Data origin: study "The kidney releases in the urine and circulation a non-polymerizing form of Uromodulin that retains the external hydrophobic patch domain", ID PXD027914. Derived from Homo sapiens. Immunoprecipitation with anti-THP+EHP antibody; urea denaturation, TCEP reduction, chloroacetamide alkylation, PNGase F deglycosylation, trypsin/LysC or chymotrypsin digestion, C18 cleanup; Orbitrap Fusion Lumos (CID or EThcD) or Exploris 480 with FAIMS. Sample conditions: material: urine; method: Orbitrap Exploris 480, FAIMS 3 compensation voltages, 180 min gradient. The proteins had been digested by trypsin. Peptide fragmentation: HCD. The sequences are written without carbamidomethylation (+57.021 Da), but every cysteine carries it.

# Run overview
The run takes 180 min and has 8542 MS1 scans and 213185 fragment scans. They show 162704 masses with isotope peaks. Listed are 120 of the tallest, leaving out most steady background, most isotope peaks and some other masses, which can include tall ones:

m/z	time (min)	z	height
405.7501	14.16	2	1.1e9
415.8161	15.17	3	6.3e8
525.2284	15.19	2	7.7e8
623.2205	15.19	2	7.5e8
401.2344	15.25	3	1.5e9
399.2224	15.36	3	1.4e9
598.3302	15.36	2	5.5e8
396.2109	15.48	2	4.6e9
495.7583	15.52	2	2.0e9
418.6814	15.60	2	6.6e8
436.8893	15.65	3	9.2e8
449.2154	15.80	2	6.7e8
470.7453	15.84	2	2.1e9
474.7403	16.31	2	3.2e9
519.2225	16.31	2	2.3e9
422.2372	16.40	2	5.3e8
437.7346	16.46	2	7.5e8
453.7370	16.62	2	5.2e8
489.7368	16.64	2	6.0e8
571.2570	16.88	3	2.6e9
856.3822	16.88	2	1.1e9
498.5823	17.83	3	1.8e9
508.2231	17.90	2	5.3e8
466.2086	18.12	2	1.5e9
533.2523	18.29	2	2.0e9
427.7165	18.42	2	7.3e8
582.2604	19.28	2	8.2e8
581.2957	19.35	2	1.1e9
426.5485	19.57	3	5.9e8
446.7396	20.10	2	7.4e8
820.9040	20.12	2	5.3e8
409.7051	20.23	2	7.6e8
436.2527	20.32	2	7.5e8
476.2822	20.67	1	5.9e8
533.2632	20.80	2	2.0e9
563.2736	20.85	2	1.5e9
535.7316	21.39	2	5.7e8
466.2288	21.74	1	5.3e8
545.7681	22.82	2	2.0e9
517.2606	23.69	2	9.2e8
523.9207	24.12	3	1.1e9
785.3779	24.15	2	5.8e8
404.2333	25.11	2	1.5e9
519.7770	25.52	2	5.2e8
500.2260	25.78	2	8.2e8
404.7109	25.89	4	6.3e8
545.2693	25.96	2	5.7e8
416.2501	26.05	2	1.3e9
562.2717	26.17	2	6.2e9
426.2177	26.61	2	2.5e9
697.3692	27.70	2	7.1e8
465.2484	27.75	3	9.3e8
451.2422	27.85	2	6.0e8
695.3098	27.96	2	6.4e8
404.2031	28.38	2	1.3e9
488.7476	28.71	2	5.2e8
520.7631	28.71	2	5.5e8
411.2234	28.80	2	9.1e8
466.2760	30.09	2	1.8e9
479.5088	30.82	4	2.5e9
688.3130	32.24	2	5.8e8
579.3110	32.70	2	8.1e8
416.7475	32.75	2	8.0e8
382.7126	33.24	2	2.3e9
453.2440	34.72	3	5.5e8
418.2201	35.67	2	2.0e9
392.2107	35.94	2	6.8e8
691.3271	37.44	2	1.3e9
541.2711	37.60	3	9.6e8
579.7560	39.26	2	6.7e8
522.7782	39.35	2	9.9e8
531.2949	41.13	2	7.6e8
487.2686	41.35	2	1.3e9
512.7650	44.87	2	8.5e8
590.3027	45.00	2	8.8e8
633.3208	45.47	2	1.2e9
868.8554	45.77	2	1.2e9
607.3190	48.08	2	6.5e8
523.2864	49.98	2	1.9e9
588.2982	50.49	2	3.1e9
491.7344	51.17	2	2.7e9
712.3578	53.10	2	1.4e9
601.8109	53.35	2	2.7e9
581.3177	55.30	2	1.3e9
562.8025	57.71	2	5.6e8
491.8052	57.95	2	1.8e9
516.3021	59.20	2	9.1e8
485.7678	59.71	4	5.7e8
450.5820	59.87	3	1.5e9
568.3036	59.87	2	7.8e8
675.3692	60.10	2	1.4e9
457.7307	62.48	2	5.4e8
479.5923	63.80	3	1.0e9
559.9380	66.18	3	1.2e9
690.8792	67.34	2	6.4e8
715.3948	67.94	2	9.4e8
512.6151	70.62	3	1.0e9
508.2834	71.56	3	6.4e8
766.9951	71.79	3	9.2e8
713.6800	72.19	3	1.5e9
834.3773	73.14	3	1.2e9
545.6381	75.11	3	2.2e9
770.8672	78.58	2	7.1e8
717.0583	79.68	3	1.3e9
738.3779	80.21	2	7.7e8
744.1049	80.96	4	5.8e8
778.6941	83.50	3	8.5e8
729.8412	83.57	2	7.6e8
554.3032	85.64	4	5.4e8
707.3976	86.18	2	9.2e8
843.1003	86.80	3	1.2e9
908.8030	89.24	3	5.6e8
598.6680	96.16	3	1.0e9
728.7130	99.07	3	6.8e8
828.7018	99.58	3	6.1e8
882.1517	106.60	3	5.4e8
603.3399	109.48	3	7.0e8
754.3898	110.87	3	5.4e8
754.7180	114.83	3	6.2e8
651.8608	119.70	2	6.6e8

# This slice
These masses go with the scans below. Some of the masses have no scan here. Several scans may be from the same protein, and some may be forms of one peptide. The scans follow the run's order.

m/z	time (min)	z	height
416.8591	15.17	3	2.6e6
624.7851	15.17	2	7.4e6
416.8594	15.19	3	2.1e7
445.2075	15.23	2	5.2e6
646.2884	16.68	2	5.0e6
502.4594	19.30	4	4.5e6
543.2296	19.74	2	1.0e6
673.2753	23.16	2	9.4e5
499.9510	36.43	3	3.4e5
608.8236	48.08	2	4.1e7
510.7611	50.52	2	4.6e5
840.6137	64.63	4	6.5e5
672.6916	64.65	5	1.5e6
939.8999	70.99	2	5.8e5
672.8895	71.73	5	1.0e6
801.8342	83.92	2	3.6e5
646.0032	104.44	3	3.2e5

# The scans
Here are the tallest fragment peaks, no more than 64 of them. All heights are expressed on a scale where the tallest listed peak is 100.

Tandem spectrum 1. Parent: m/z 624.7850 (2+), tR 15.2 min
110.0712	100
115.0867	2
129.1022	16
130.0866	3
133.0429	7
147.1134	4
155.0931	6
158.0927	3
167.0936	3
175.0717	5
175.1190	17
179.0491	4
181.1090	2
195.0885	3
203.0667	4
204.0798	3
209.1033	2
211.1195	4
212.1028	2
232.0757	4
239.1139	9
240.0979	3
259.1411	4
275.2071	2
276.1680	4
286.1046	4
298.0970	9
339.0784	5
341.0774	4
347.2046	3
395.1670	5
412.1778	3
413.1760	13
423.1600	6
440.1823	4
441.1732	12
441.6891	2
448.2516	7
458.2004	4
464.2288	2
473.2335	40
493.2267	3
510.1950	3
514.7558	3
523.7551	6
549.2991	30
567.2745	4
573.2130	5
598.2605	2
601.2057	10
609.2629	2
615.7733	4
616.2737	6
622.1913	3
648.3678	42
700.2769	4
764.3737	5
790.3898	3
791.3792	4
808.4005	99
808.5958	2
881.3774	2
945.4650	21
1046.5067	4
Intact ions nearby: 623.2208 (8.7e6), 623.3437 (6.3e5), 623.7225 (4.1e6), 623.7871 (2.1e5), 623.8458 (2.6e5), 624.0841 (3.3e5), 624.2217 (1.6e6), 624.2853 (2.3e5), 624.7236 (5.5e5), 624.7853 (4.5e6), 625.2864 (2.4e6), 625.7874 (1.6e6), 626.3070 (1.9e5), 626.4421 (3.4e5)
Assigned peaks: 110.0712 is imm(H); 133.0429 is imm(C(cam)); 158.0927 is y1-NH3; 175.0717 is a2; 175.1190 is y1; 203.0667 is b2; 211.1195 is internal TH-CO; 239.1139 is internal TH; 259.1411 is y2-NH3; 276.1680 is y2; 286.1046 is b3-H2O; 298.0970 is internal HC; 347.2046 is y3; 413.1760 is a4; 423.1600 is b4-H2O; 441.1732 is b4; 448.2516 is y4; 464.2288 is y8-H2O^2; 473.2335 is y8^2; 514.7558 is y9-H2O^2; 523.7551 is y9^2; 549.2991 is y5; 567.2745 is y10^2; 573.2130 is a5; 601.2057 is b5; 615.7733 is precursor-H2O^2; 616.2737 is precursor-NH3^2; 648.3678 is y6; 700.2769 is b6; 790.3898 is y7-H2O; 791.3792 is y7-NH3; 808.4005 is y7; 945.4650 is y8; 1046.5067 is y9
Possible peptides:
1) DSTHCVTTATR (0.99)
Source protein: Secreted Ly-6/uPAR domain-containing protein 2 (SLURP2, P0DP57) (or a close relative)

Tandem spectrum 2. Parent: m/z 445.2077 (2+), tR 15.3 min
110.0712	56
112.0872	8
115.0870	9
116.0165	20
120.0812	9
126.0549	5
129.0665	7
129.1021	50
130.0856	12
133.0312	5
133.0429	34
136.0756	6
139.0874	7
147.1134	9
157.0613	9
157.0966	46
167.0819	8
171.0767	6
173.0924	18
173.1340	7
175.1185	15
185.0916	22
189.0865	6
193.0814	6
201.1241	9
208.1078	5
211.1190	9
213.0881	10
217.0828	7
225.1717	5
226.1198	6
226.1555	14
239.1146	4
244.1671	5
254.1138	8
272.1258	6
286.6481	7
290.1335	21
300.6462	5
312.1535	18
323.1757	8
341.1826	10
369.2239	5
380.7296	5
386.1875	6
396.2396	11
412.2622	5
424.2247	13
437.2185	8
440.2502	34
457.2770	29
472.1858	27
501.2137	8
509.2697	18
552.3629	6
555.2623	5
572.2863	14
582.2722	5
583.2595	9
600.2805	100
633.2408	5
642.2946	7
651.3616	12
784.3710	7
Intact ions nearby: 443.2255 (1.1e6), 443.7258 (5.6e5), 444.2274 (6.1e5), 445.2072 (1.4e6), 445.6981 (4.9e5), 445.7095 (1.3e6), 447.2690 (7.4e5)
Assigned peaks: 133.0429 is imm(C(cam)); 193.0814 is y2; 226.1555 is b2; 272.1258 is y3-H2O; 290.1335 is y3; 300.6462 is b5^2; 312.1535 is internal PDV; 323.1757 is b3-H2O; 341.1826 is b3; 440.2502 is b4; 472.1858 is internal PDVC; 572.2863 is a5; 582.2722 is b5-H2O; 583.2595 is b5-NH3; 600.2805 is b5; 784.3710 is b7
Possible peptides:
1) KPDVCPSS (0.99)
Source protein: Gamma-interferon-inducible lysosomal thiol reductase (IFI30, P13284)

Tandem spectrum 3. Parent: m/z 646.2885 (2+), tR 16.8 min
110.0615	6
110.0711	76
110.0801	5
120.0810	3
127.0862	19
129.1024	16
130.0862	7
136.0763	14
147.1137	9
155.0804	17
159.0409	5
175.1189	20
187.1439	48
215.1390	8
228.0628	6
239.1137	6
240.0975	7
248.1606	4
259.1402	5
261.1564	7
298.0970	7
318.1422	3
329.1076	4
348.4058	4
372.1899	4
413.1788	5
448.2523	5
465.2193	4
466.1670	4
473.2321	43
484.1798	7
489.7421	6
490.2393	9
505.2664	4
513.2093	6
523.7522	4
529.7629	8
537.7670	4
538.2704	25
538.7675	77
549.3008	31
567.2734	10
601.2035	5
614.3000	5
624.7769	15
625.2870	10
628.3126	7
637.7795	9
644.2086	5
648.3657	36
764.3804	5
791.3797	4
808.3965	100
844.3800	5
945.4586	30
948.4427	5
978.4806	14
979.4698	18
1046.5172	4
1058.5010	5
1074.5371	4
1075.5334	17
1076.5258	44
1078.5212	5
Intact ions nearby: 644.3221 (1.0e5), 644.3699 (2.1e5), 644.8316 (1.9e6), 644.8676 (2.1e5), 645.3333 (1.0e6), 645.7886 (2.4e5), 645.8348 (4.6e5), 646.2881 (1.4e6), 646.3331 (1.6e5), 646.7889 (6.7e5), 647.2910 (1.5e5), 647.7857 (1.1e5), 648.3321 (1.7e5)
Against scan 1, the neutral mass is about 43.01 Da heavier. Shared peaks include scan 1's y5, y6, y7, y8, y8^2, y9, y9^2 and y10^2. Shifted by that mass: scan 1's b4 to 484.1798, b5 to 644.2086.
Assigned peaks: 110.0711 is imm(H); 159.0409 is b1; 175.1189 is y1; 228.0628 is b2-H2O; 239.1137 is internal TH; 259.1402 is y2-NH3; 298.0970 is internal HC; 329.1076 is b3-H2O; 448.2523 is y4; 466.1670 is b4-H2O; 473.2321 is y8^2; 484.1798 is b4; 523.7522 is y9^2; 549.3008 is y5; 567.2734 is y10^2; 637.7795 is precursor-NH3^2; 644.2086 is b5; 648.3657 is y6; 791.3797 is y7-NH3; 808.3965 is y7; 945.4586 is y8; 1046.5172 is y9
Possible peptides:
1) [Carbamyl]-DSTHCVTTATR (0.85)
Source protein: Secreted Ly-6/uPAR domain-containing protein 2 (SLURP2, P0DP57) (or a close relative)

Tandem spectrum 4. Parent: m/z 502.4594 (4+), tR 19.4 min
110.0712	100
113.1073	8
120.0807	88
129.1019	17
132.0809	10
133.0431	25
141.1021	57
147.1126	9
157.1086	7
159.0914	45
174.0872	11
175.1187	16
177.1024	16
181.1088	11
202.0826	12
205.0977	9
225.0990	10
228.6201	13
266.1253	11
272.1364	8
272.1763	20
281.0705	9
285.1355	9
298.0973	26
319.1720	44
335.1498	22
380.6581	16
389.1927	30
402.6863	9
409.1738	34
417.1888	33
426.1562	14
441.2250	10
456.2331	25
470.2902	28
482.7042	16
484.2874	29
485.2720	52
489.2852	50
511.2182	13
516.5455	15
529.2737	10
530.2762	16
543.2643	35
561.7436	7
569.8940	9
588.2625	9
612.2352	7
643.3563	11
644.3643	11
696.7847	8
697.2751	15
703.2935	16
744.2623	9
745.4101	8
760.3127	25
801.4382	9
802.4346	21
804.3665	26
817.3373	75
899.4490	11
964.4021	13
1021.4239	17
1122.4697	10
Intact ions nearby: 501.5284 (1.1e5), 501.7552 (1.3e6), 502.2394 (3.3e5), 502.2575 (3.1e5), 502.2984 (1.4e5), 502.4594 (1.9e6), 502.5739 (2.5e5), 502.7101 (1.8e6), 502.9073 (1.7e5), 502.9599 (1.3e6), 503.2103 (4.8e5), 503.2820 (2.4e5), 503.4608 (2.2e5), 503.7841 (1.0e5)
Assigned peaks: 110.0712 is imm(H); 120.0807 is imm(F); 133.0431 is imm(C(cam)); 157.1086 is y1-H2O; 159.0914 is imm(W); 175.1187 is y1; 177.1024 is internal GF-CO; 205.0977 is internal GF; 225.0990 is internal SH; 228.6201 is y4^2; 266.1253 is internal HQ; 272.1364 is y5^2; 272.1763 is a2; 298.0973 is internal CH; 319.1720 is y3; 380.6581 is y7^2; 409.1738 is y8^2; 426.1562 is internal CHQ; 456.2331 is y4; 482.7042 is y9^2; 511.2182 is y10^2; 516.5455 is y14^3; 543.2643 is y5; 561.7436 is y11^2; 569.8940 is y15^3; 612.2352 is internal WCHQ; 696.7847 is y13-H2O^2; 697.2751 is y13-NH3^2; 703.2935 is y6; 760.3127 is y7; 817.3373 is y8; 964.4021 is y9; 1021.4239 is y10; 1122.4697 is y11
Possible peptides:
1) IWCHQCTGFGGCSHGSR (0.99)
Source protein: Secreted Ly-6/uPAR domain-containing protein 2 (SLURP2, P0DP57) (or a close relative)

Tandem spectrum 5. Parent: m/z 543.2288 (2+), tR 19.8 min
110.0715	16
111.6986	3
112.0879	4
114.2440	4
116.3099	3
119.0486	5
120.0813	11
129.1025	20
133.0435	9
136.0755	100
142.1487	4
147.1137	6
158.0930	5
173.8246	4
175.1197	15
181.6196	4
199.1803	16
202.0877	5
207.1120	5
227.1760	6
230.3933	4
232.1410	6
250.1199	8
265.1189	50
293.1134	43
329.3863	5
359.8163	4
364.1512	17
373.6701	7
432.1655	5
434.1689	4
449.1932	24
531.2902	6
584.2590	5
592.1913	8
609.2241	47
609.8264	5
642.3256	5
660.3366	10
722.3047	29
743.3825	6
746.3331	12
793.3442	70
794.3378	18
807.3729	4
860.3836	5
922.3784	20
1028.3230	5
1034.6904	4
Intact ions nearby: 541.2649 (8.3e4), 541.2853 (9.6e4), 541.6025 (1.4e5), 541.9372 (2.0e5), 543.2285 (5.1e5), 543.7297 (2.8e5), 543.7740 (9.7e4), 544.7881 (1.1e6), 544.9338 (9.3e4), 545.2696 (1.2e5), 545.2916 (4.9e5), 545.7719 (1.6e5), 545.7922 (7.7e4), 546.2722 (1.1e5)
Assigned peaks: 112.0879 is imm(R-NH3); 133.0435 is imm(C(cam)); 136.0755 is imm(Y); 158.0930 is y1-NH3; 175.1197 is y1; 265.1189 is a2; 293.1134 is b2; 364.1512 is b3; 432.1655 is y4-NH3; 449.1932 is y4; 592.1913 is y5-NH3; 609.2241 is y5; 722.3047 is y6; 793.3442 is y7
Possible peptides:
1) YEALCGGCR (0.99)
Source protein: Gamma-interferon-inducible lysosomal thiol reductase (IFI30, P13284)

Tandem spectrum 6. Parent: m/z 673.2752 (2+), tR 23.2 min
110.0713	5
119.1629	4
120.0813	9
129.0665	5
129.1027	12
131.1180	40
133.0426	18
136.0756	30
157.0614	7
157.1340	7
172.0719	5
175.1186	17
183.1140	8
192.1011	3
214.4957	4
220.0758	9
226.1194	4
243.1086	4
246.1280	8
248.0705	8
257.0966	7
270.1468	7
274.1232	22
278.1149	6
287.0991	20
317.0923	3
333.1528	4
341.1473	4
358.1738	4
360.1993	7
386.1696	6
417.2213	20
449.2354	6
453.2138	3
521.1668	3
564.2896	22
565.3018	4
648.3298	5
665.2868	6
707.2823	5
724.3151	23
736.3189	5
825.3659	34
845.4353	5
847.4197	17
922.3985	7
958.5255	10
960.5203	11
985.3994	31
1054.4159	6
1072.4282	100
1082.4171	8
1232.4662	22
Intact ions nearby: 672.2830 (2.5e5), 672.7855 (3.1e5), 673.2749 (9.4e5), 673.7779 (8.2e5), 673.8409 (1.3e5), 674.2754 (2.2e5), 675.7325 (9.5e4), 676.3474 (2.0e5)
Assigned peaks: 120.0813 is imm(F); 133.0426 is imm(C(cam)); 175.1186 is y1; 220.0758 is internal CS-CO; 243.1086 is internal GGQ; 246.1280 is a2; 248.0705 is internal CS; 274.1232 is b2; 333.1528 is a3; 360.1993 is y3; 417.2213 is y4; 564.2896 is y5; 707.2823 is y6-NH3; 724.3151 is y6; 825.3659 is y7; 985.3994 is y8; 1054.4159 is y9-H2O; 1072.4282 is y9; 1232.4662 is y10
Possible peptides:
1) ICSCTCFGGQR (0.99)
Source protein: Fibronectin (FN1, P02751)

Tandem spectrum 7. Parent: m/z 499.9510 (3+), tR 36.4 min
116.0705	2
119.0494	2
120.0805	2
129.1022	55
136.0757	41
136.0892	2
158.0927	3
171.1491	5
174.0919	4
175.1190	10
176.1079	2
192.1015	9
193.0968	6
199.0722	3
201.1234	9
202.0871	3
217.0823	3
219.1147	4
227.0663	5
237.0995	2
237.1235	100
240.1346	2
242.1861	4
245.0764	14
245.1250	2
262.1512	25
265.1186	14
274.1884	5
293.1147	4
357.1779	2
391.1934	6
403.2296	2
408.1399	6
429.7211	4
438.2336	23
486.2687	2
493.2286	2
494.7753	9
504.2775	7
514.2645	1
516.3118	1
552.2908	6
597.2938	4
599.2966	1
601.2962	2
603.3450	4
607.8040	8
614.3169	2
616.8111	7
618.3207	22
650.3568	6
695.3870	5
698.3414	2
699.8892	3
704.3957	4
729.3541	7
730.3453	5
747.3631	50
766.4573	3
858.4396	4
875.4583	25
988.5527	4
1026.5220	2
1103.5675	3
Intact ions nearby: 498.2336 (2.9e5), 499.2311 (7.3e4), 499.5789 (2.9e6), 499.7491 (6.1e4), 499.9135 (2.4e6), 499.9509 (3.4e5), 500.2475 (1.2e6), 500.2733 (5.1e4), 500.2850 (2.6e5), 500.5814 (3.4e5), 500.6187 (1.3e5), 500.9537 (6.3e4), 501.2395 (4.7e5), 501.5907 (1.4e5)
Assigned peaks: 158.0927 is y1-NH3; 171.1491 is a2; 175.1190 is y1; 262.1512 is b5-H2O^2; 274.1884 is y2; 403.2296 is y3; 516.3118 is y4; 603.3450 is y5; 650.3568 is y12^2; 695.3870 is b7; 699.8892 is y13^2; 704.3957 is y6
Possible peptides:
1) VVGREPGVTSIEVR (0.90)
Source protein: Transmembrane protein 132A (TMEM132A, Q24JP5)

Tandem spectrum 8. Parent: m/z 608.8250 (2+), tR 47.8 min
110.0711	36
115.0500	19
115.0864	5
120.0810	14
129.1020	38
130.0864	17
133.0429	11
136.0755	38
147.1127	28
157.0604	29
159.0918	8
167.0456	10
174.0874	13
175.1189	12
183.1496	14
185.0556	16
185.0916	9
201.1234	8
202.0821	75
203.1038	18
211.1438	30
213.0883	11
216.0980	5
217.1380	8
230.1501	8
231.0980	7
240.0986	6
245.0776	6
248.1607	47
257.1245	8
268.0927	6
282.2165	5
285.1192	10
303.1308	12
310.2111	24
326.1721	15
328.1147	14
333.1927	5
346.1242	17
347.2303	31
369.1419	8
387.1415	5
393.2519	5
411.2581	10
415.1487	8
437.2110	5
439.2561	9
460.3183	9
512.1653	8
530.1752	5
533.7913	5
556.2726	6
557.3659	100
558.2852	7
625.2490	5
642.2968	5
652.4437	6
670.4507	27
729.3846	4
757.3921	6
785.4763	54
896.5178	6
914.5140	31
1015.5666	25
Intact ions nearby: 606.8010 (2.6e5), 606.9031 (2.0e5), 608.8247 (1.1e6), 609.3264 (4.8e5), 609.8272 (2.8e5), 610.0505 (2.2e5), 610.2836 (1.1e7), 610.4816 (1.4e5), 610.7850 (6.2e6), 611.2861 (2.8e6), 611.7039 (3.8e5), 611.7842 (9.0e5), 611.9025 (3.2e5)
Assigned peaks: 129.1020 is y1-H2O; 130.0864 is y1-NH3; 147.1127 is y1; 174.0874 is a2; 183.1496 is internal LP-CO; 185.0556 is b2-NH3; 201.1234 is internal VT; 202.0821 is b2; 203.1038 is internal TE-CO; 211.1438 is internal LP; 213.0883 is internal TE-H2O; 216.0980 is internal NT; 230.1501 is y2-H2O; 231.0980 is internal TE; 245.0776 is internal ED; 248.1607 is y2; 285.1192 is b3-H2O; 303.1308 is b3; 310.2111 is internal PLV; 326.1721 is internal DLP; 328.1147 is internal TED-H2O; 346.1242 is internal TED; 347.2303 is y3; 411.2581 is internal PLVT; 415.1487 is b4-NH3; 439.2561 is internal DLPL; 530.1752 is b5-NH3; 557.3659 is y5; 652.4437 is y6-H2O; 670.4507 is y6; 785.4763 is y7; 914.5140 is y8; 1015.5666 is y9
Possible peptides:
1) SNTEDLPLVTK (0.99)
Source protein: Secreted Ly-6/uPAR domain-containing protein 2 (SLURP2, P0DP57) (or a close relative)

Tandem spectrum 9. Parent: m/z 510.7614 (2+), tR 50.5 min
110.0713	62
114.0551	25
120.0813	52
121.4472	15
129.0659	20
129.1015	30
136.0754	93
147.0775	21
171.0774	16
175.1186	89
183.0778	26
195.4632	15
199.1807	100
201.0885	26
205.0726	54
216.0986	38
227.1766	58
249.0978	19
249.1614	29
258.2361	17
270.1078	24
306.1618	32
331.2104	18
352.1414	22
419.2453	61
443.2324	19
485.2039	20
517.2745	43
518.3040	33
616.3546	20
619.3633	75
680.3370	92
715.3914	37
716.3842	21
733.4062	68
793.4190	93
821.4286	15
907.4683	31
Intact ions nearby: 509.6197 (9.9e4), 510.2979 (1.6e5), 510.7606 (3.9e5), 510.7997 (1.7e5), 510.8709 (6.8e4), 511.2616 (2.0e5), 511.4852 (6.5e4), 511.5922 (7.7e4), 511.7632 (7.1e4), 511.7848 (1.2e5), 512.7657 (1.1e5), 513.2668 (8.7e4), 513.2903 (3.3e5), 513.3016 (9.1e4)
Assigned peaks: 114.0551 is b1; 175.1186 is y1; 183.0778 is b2-H2O; 201.0885 is b2; 270.1078 is b3-H2O; 306.1618 is y2; 419.2453 is y3; 485.2039 is b5-H2O; 518.3040 is y4; 619.3633 is y5; 715.3914 is y6-H2O; 716.3842 is y6-NH3; 733.4062 is y6; 907.4683 is y8
Possible peptides:
1) [Acetyl]-ASSNTVLMR (0.99)
Source protein: 3'(2'),5'-bisphosphate nucleotidase 1 (BPNT1, O95861)

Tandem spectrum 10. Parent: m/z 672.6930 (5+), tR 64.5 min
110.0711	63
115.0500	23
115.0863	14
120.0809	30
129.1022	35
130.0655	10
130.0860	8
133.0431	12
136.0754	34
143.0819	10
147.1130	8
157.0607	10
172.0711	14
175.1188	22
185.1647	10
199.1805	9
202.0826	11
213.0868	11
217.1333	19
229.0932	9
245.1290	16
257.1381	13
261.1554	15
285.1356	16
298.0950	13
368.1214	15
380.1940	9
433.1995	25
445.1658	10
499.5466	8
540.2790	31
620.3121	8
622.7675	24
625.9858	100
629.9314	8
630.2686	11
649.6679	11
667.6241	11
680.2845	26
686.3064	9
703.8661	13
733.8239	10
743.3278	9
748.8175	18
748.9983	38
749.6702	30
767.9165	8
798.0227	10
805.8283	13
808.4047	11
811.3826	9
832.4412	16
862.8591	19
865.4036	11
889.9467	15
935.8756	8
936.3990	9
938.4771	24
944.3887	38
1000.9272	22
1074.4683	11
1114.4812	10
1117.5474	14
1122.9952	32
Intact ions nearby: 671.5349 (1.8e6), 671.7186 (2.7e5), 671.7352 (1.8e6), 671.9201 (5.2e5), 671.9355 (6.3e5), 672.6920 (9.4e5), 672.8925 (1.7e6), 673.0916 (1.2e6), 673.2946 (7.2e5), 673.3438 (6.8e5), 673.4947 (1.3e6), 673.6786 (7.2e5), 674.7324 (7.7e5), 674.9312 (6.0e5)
Assigned peaks: 110.0711 is imm(H); 115.0500 is b2; 120.0809 is imm(F); 130.0860 is y3^3; 133.0431 is imm(C(cam)); 136.0754 is imm(Y); 172.0711 is internal GN; 175.1188 is y1; 202.0826 is internal NS; 217.1333 is internal FP-CO; 229.0932 is b3; 245.1290 is internal FP; 257.1381 is internal HF-CO; 285.1356 is internal HF; 298.0950 is internal CH; 433.1995 is y7^2; 445.1658 is internal CHF; 499.5466 is y12^3; 622.7675 is y10^2; 629.9314 is y15^3; 630.2686 is y15^3+i; 667.6241 is b18^3; 680.2845 is y11^2; 748.8175 is y12^2; 748.9983 is y18^3; 798.0227 is y19^3; 805.8283 is y13^2; 862.8591 is y14^2; 865.4036 is y7; 935.8756 is y15-NH3^2; 944.3887 is y15^2; 1074.4683 is y17^2; 1114.4812 is y18-NH3^2; 1122.9952 is y18^2
Possible peptides:
1) GGNSNGALCHFPFLYNNHN[Deamidated]YTDCTSEGRR (0.95)
Source protein: Fibronectin (FN1, P02751)

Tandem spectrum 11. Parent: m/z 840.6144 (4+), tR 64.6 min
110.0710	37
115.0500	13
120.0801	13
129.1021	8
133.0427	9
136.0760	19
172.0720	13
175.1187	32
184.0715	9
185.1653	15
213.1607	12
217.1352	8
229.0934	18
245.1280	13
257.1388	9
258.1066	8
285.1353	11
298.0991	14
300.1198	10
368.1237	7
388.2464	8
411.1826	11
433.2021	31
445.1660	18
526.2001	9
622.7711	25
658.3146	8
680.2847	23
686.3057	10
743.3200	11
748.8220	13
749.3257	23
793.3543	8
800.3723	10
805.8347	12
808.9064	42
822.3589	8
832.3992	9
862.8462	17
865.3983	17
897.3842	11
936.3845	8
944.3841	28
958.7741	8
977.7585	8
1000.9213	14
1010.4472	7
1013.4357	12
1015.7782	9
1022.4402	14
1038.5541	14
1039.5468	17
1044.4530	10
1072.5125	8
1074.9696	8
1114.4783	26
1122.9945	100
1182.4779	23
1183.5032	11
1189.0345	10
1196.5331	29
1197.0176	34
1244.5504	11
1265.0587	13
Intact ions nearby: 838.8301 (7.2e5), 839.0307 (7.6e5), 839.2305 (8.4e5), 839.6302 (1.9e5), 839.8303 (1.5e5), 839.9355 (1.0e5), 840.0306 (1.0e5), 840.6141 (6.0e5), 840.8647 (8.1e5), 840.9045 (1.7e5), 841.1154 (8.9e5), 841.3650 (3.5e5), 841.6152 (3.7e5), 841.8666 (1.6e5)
The same neutral mass as scan 10, at another charge and at about the same time. Recurring here: scan 10's y7^2, y10^2, y11^2, y12^2, y13^2, y14^2, y15^2 and y18^2.
Assigned peaks: 110.0710 is imm(H); 115.0500 is b2; 120.0801 is imm(F); 133.0427 is imm(C(cam)); 136.0760 is imm(Y); 172.0720 is internal GN; 175.1187 is y1; 217.1352 is internal FP-CO; 229.0934 is b3; 245.1280 is internal FP; 257.1388 is internal HF-CO; 285.1353 is internal HF; 298.0991 is internal CH; 388.2464 is y3; 411.1826 is internal LCH; 433.2021 is y7^2; 445.1660 is internal CHF; 622.7711 is y10^2; 680.2847 is y11^2; 748.8220 is y12^2; 805.8347 is y13^2; 862.8462 is y14^2; 865.3983 is y7; 944.3841 is y15^2; 1000.9213 is y16^2; 1044.4530 is y26^3; 1114.4783 is y18-NH3^2; 1122.9945 is y18^2; 1196.5331 is y19^2; 1244.5504 is y10; 1265.0587 is y20^2
Possible peptides:
1) GGNSNGALCHFPFLYNNHN[Deamidated]YTDCTSEGRR (0.98)
Source protein: Fibronectin (FN1, P02751)

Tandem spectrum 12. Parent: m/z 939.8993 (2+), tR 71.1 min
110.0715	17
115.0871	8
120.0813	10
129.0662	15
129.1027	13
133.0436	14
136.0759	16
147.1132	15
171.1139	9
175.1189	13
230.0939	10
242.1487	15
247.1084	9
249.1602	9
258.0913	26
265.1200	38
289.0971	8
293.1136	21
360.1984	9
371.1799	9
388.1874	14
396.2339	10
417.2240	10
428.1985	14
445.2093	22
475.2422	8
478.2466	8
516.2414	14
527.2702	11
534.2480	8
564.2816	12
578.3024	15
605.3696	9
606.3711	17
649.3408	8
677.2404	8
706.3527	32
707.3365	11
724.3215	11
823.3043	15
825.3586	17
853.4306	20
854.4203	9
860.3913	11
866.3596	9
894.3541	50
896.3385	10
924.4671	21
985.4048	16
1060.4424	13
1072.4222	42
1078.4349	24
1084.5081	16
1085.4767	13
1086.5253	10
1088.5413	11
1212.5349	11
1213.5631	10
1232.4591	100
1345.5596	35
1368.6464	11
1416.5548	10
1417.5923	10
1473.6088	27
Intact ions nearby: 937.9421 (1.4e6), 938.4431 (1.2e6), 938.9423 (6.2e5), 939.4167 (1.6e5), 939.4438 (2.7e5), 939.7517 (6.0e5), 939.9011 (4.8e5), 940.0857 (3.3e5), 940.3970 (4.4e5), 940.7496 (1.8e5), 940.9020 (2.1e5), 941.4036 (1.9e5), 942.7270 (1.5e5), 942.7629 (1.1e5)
Relative to scan 6, this peptide measures about 533.25 Da heavier. The peaks in common include that scan's y3, y4, y5, y6, y7, y8, y9 and y10.
Assigned peaks: 120.0813 is imm(F); 129.0662 is internal GA; 133.0436 is imm(C(cam)); 136.0759 is imm(Y); 171.1139 is internal LG; 175.1189 is y1; 242.1487 is internal LGA; 265.1200 is a2; 293.1136 is b2; 360.1984 is y3; 388.1874 is b3-H2O; 417.2240 is y4; 445.2093 is b4-H2O; 516.2414 is b5-H2O; 534.2480 is b5; 564.2816 is y5; 724.3215 is y6; 825.3586 is y7; 866.3596 is y15-H2O^2; 985.4048 is y8; 1072.4222 is y9; 1232.4591 is y10; 1345.5596 is y11; 1416.5548 is y12; 1473.6088 is y13
Possible peptides:
1) EYLGAICSCTCFGGQR (0.99)
Source protein: Fibronectin (FN1, P02751)
Looks chimeric with: HQGPCDQAPSPCLGVQCAFGATCAVK, charge 3, m/z 939.42; its peaks: 147.1132 is y1; 706.3527 is y7; 894.3541 is b8; 1078.4349 is b10; 1368.6464 is y13

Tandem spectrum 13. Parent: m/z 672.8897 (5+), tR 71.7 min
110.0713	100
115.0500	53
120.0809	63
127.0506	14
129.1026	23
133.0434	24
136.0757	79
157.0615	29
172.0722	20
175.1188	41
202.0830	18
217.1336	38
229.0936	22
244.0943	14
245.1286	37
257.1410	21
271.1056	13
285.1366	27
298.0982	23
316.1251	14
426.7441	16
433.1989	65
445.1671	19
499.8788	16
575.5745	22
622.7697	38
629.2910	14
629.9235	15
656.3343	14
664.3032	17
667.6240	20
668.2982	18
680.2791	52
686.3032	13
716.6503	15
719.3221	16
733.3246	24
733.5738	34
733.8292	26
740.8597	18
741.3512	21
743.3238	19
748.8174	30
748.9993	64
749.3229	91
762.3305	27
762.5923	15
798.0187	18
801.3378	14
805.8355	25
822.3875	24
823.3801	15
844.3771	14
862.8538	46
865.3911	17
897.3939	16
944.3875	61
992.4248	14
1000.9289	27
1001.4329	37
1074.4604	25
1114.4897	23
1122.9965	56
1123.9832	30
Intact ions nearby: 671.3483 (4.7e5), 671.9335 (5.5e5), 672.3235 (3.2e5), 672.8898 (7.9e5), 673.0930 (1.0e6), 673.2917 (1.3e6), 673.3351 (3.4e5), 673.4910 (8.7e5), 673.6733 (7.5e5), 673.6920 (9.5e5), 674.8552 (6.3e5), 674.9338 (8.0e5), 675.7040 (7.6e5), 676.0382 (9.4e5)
Compared with scan 10, the neutral mass is about 0.98 Da heavier. Recurring here: scan 10's y13^2, y14^2, y15^2, y15^3, y17^2, y18^2, y18^3 and y19^3.
Assigned peaks: 110.0713 is imm(H); 115.0500 is b2; 120.0809 is imm(F); 133.0434 is imm(C(cam)); 136.0757 is imm(Y); 172.0722 is internal GN; 175.1188 is y1; 202.0830 is internal NS; 217.1336 is internal FP-CO; 229.0936 is b3; 244.0943 is internal N[Deamidated]GA; 245.1286 is internal FP; 257.1410 is internal HF-CO; 285.1366 is internal HF; 298.0982 is internal CH; 316.1251 is b4; 433.1989 is y7^2; 445.1671 is internal CHF; 575.5745 is y14^3; 622.7697 is y10^2; 629.9235 is y15^3; 667.6240 is y16^3; 680.2791 is y11^2; 716.6503 is y17^3; 748.8174 is y12^2; 748.9993 is y18^3; 798.0187 is y19^3; 805.8355 is y13^2; 862.8538 is y14^2; 865.3911 is y7; 944.3875 is y15^2; 992.4248 is b18-H2O^2; 1000.9289 is y16^2; 1001.4329 is b18^2; 1074.4604 is y17^2; 1114.4897 is y18-NH3^2; 1122.9965 is y18^2
Possible peptides:
1) GGNSN[Deamidated]GALCHFPFLYNNHN[Deamidated]YTDCTSEGRR (0.80)
Source protein: Fibronectin (FN1, P02751), if the peptide is right

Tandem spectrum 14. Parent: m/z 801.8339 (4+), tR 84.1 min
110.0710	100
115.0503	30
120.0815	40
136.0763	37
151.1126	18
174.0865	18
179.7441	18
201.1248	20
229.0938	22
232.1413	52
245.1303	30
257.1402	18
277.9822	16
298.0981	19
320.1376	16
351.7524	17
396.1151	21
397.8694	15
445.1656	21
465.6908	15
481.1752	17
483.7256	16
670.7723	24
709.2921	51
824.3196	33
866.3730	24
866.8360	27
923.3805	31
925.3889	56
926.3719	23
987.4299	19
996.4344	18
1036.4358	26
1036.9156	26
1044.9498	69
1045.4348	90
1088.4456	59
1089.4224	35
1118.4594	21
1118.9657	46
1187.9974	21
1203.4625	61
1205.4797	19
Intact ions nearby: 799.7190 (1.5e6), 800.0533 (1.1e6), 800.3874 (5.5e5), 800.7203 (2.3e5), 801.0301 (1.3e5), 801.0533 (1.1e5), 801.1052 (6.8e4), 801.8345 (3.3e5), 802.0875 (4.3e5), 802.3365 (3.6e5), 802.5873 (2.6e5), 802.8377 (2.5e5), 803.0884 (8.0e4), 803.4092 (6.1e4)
Against scan 11, this peptide measures about 155.12 Da lighter. Shared peaks include scan 11's b2 and b3. Shifted by that mass, divided by the ion's charge: scan 11's y15^2 to 866.8360 (y14^2 here), y16^2 to 923.3805 (y15^2 here), y18^2 to 1045.4348 (y17^2 here), y19^2 to 1118.9657 (y18^2 here).
Assigned peaks: 110.0710 is imm(H); 115.0503 is b2; 120.0815 is imm(F); 136.0763 is imm(Y); 229.0938 is b3; 232.1413 is y2; 245.1303 is internal FP; 298.0981 is internal CH; 445.1656 is internal CHF; 670.7723 is y11^2; 709.2921 is y6; 824.3196 is y7; 866.8360 is y14^2; 923.3805 is y15^2; 1036.4358 is y17-H2O^2; 1036.9156 is y17-NH3^2; 1045.4348 is y17^2; 1088.4456 is y9; 1118.9657 is y18^2; 1203.4625 is y10
Possible peptides:
1) GGNSNGALCHFPFLYN[Deamidated]NHN[Deamidated]YTDCTSEGR (0.50)
2) GGNSNGALCHFPFLYNN[Deamidated]HN[Deamidated]YTDCTSEGR (0.35)
Too few site-determining ions to place the modification firmly.
Source protein: Fibronectin (FN1, P02751)

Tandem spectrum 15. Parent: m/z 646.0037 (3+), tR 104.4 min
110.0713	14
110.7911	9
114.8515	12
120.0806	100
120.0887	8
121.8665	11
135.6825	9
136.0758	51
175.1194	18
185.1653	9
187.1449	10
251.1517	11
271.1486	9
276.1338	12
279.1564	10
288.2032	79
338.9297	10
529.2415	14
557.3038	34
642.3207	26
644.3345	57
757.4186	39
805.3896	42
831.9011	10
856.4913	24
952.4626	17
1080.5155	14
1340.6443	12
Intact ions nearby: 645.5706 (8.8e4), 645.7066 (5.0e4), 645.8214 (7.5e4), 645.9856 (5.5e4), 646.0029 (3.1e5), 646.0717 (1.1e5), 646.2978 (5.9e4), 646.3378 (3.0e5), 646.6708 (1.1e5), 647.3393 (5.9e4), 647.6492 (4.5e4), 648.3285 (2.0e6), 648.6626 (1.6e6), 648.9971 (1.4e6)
Assigned peaks: 110.0713 is imm(H); 120.0806 is imm(F); 136.0758 is imm(Y); 175.1194 is y1; 251.1517 is b2; 276.1338 is internal FQ; 279.1564 is y5^2; 288.2032 is y2; 529.2415 is b4; 557.3038 is y5; 642.3207 is b5; 644.3345 is y6; 757.4186 is y7; 805.3896 is b6; 856.4913 is y8; 952.4626 is b7; 1080.5155 is b8
Possible peptides:
1) IHDYLYFQVLSPGDIR (0.99)
Source protein: Protease-associated domain-containing protein 1 (PRADC1, Q9BSG0)

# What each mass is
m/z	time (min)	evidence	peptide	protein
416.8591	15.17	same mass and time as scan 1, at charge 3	DSTHCVTTATR	SLURP2 (or a close relative)
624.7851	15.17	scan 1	DSTHCVTTATR	SLURP2 (or a close relative)
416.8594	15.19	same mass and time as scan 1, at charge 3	DSTHCVTTATR	SLURP2 (or a close relative)
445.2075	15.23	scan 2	KPDVCPSS	IFI30
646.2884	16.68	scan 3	[Carbamyl]-DSTHCVTTATR	SLURP2 (or a close relative)
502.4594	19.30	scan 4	IWCHQCTGFGGCSHGSR	SLURP2 (or a close relative)
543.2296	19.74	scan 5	YEALCGGCR	IFI30
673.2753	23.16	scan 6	ICSCTCFGGQR	FN1
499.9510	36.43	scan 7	VVGREPGVTSIEVR	TMEM132A
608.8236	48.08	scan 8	SNTEDLPLVTK	SLURP2 (or a close relative)
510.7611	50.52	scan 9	[Acetyl]-ASSNTVLMR	BPNT1
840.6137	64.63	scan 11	GGNSNGALCHFPFLYNNHN[Deamidated]YTDCTSEGRR	FN1
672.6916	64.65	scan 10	GGNSNGALCHFPFLYNNHN[Deamidated]YTDCTSEGRR	FN1
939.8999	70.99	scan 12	EYLGAICSCTCFGGQR	FN1
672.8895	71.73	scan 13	GGNSN[Deamidated]GALCHFPFLYNNHN[Deamidated]YTDCTSEGRR (uncertain)	FN1, if the peptide is right
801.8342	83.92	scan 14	GGNSNGALCHFPFLYN[Deamidated]NHN[Deamidated]YTDCTSEGR (site uncertain)	FN1
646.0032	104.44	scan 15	IHDYLYFQVLSPGDIR	PRADC1

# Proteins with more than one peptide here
- Scans 1, 3, 4 and 8: 3 peptides of Secreted Ly-6/uPAR domain-containing protein 2 (SLURP2, P0DP57). These scans cover residues 23-39, 43-53 and 56-66 of its 97 residues. Each could also come from a close relative.
- Scans 2 and 5: 2 peptides of Gamma-interferon-inducible lysosomal thiol reductase (IFI30, P13284). These scans cover residues 68-76 and 233-240 of its 250 residues.
- Scans 6, 10, 11, 12 and 14: 4 peptides of Fibronectin (FN1, P02751). These scans cover residues 412-440 and 2402-2417 of its 2477 residues. Scan 13 may belong here too.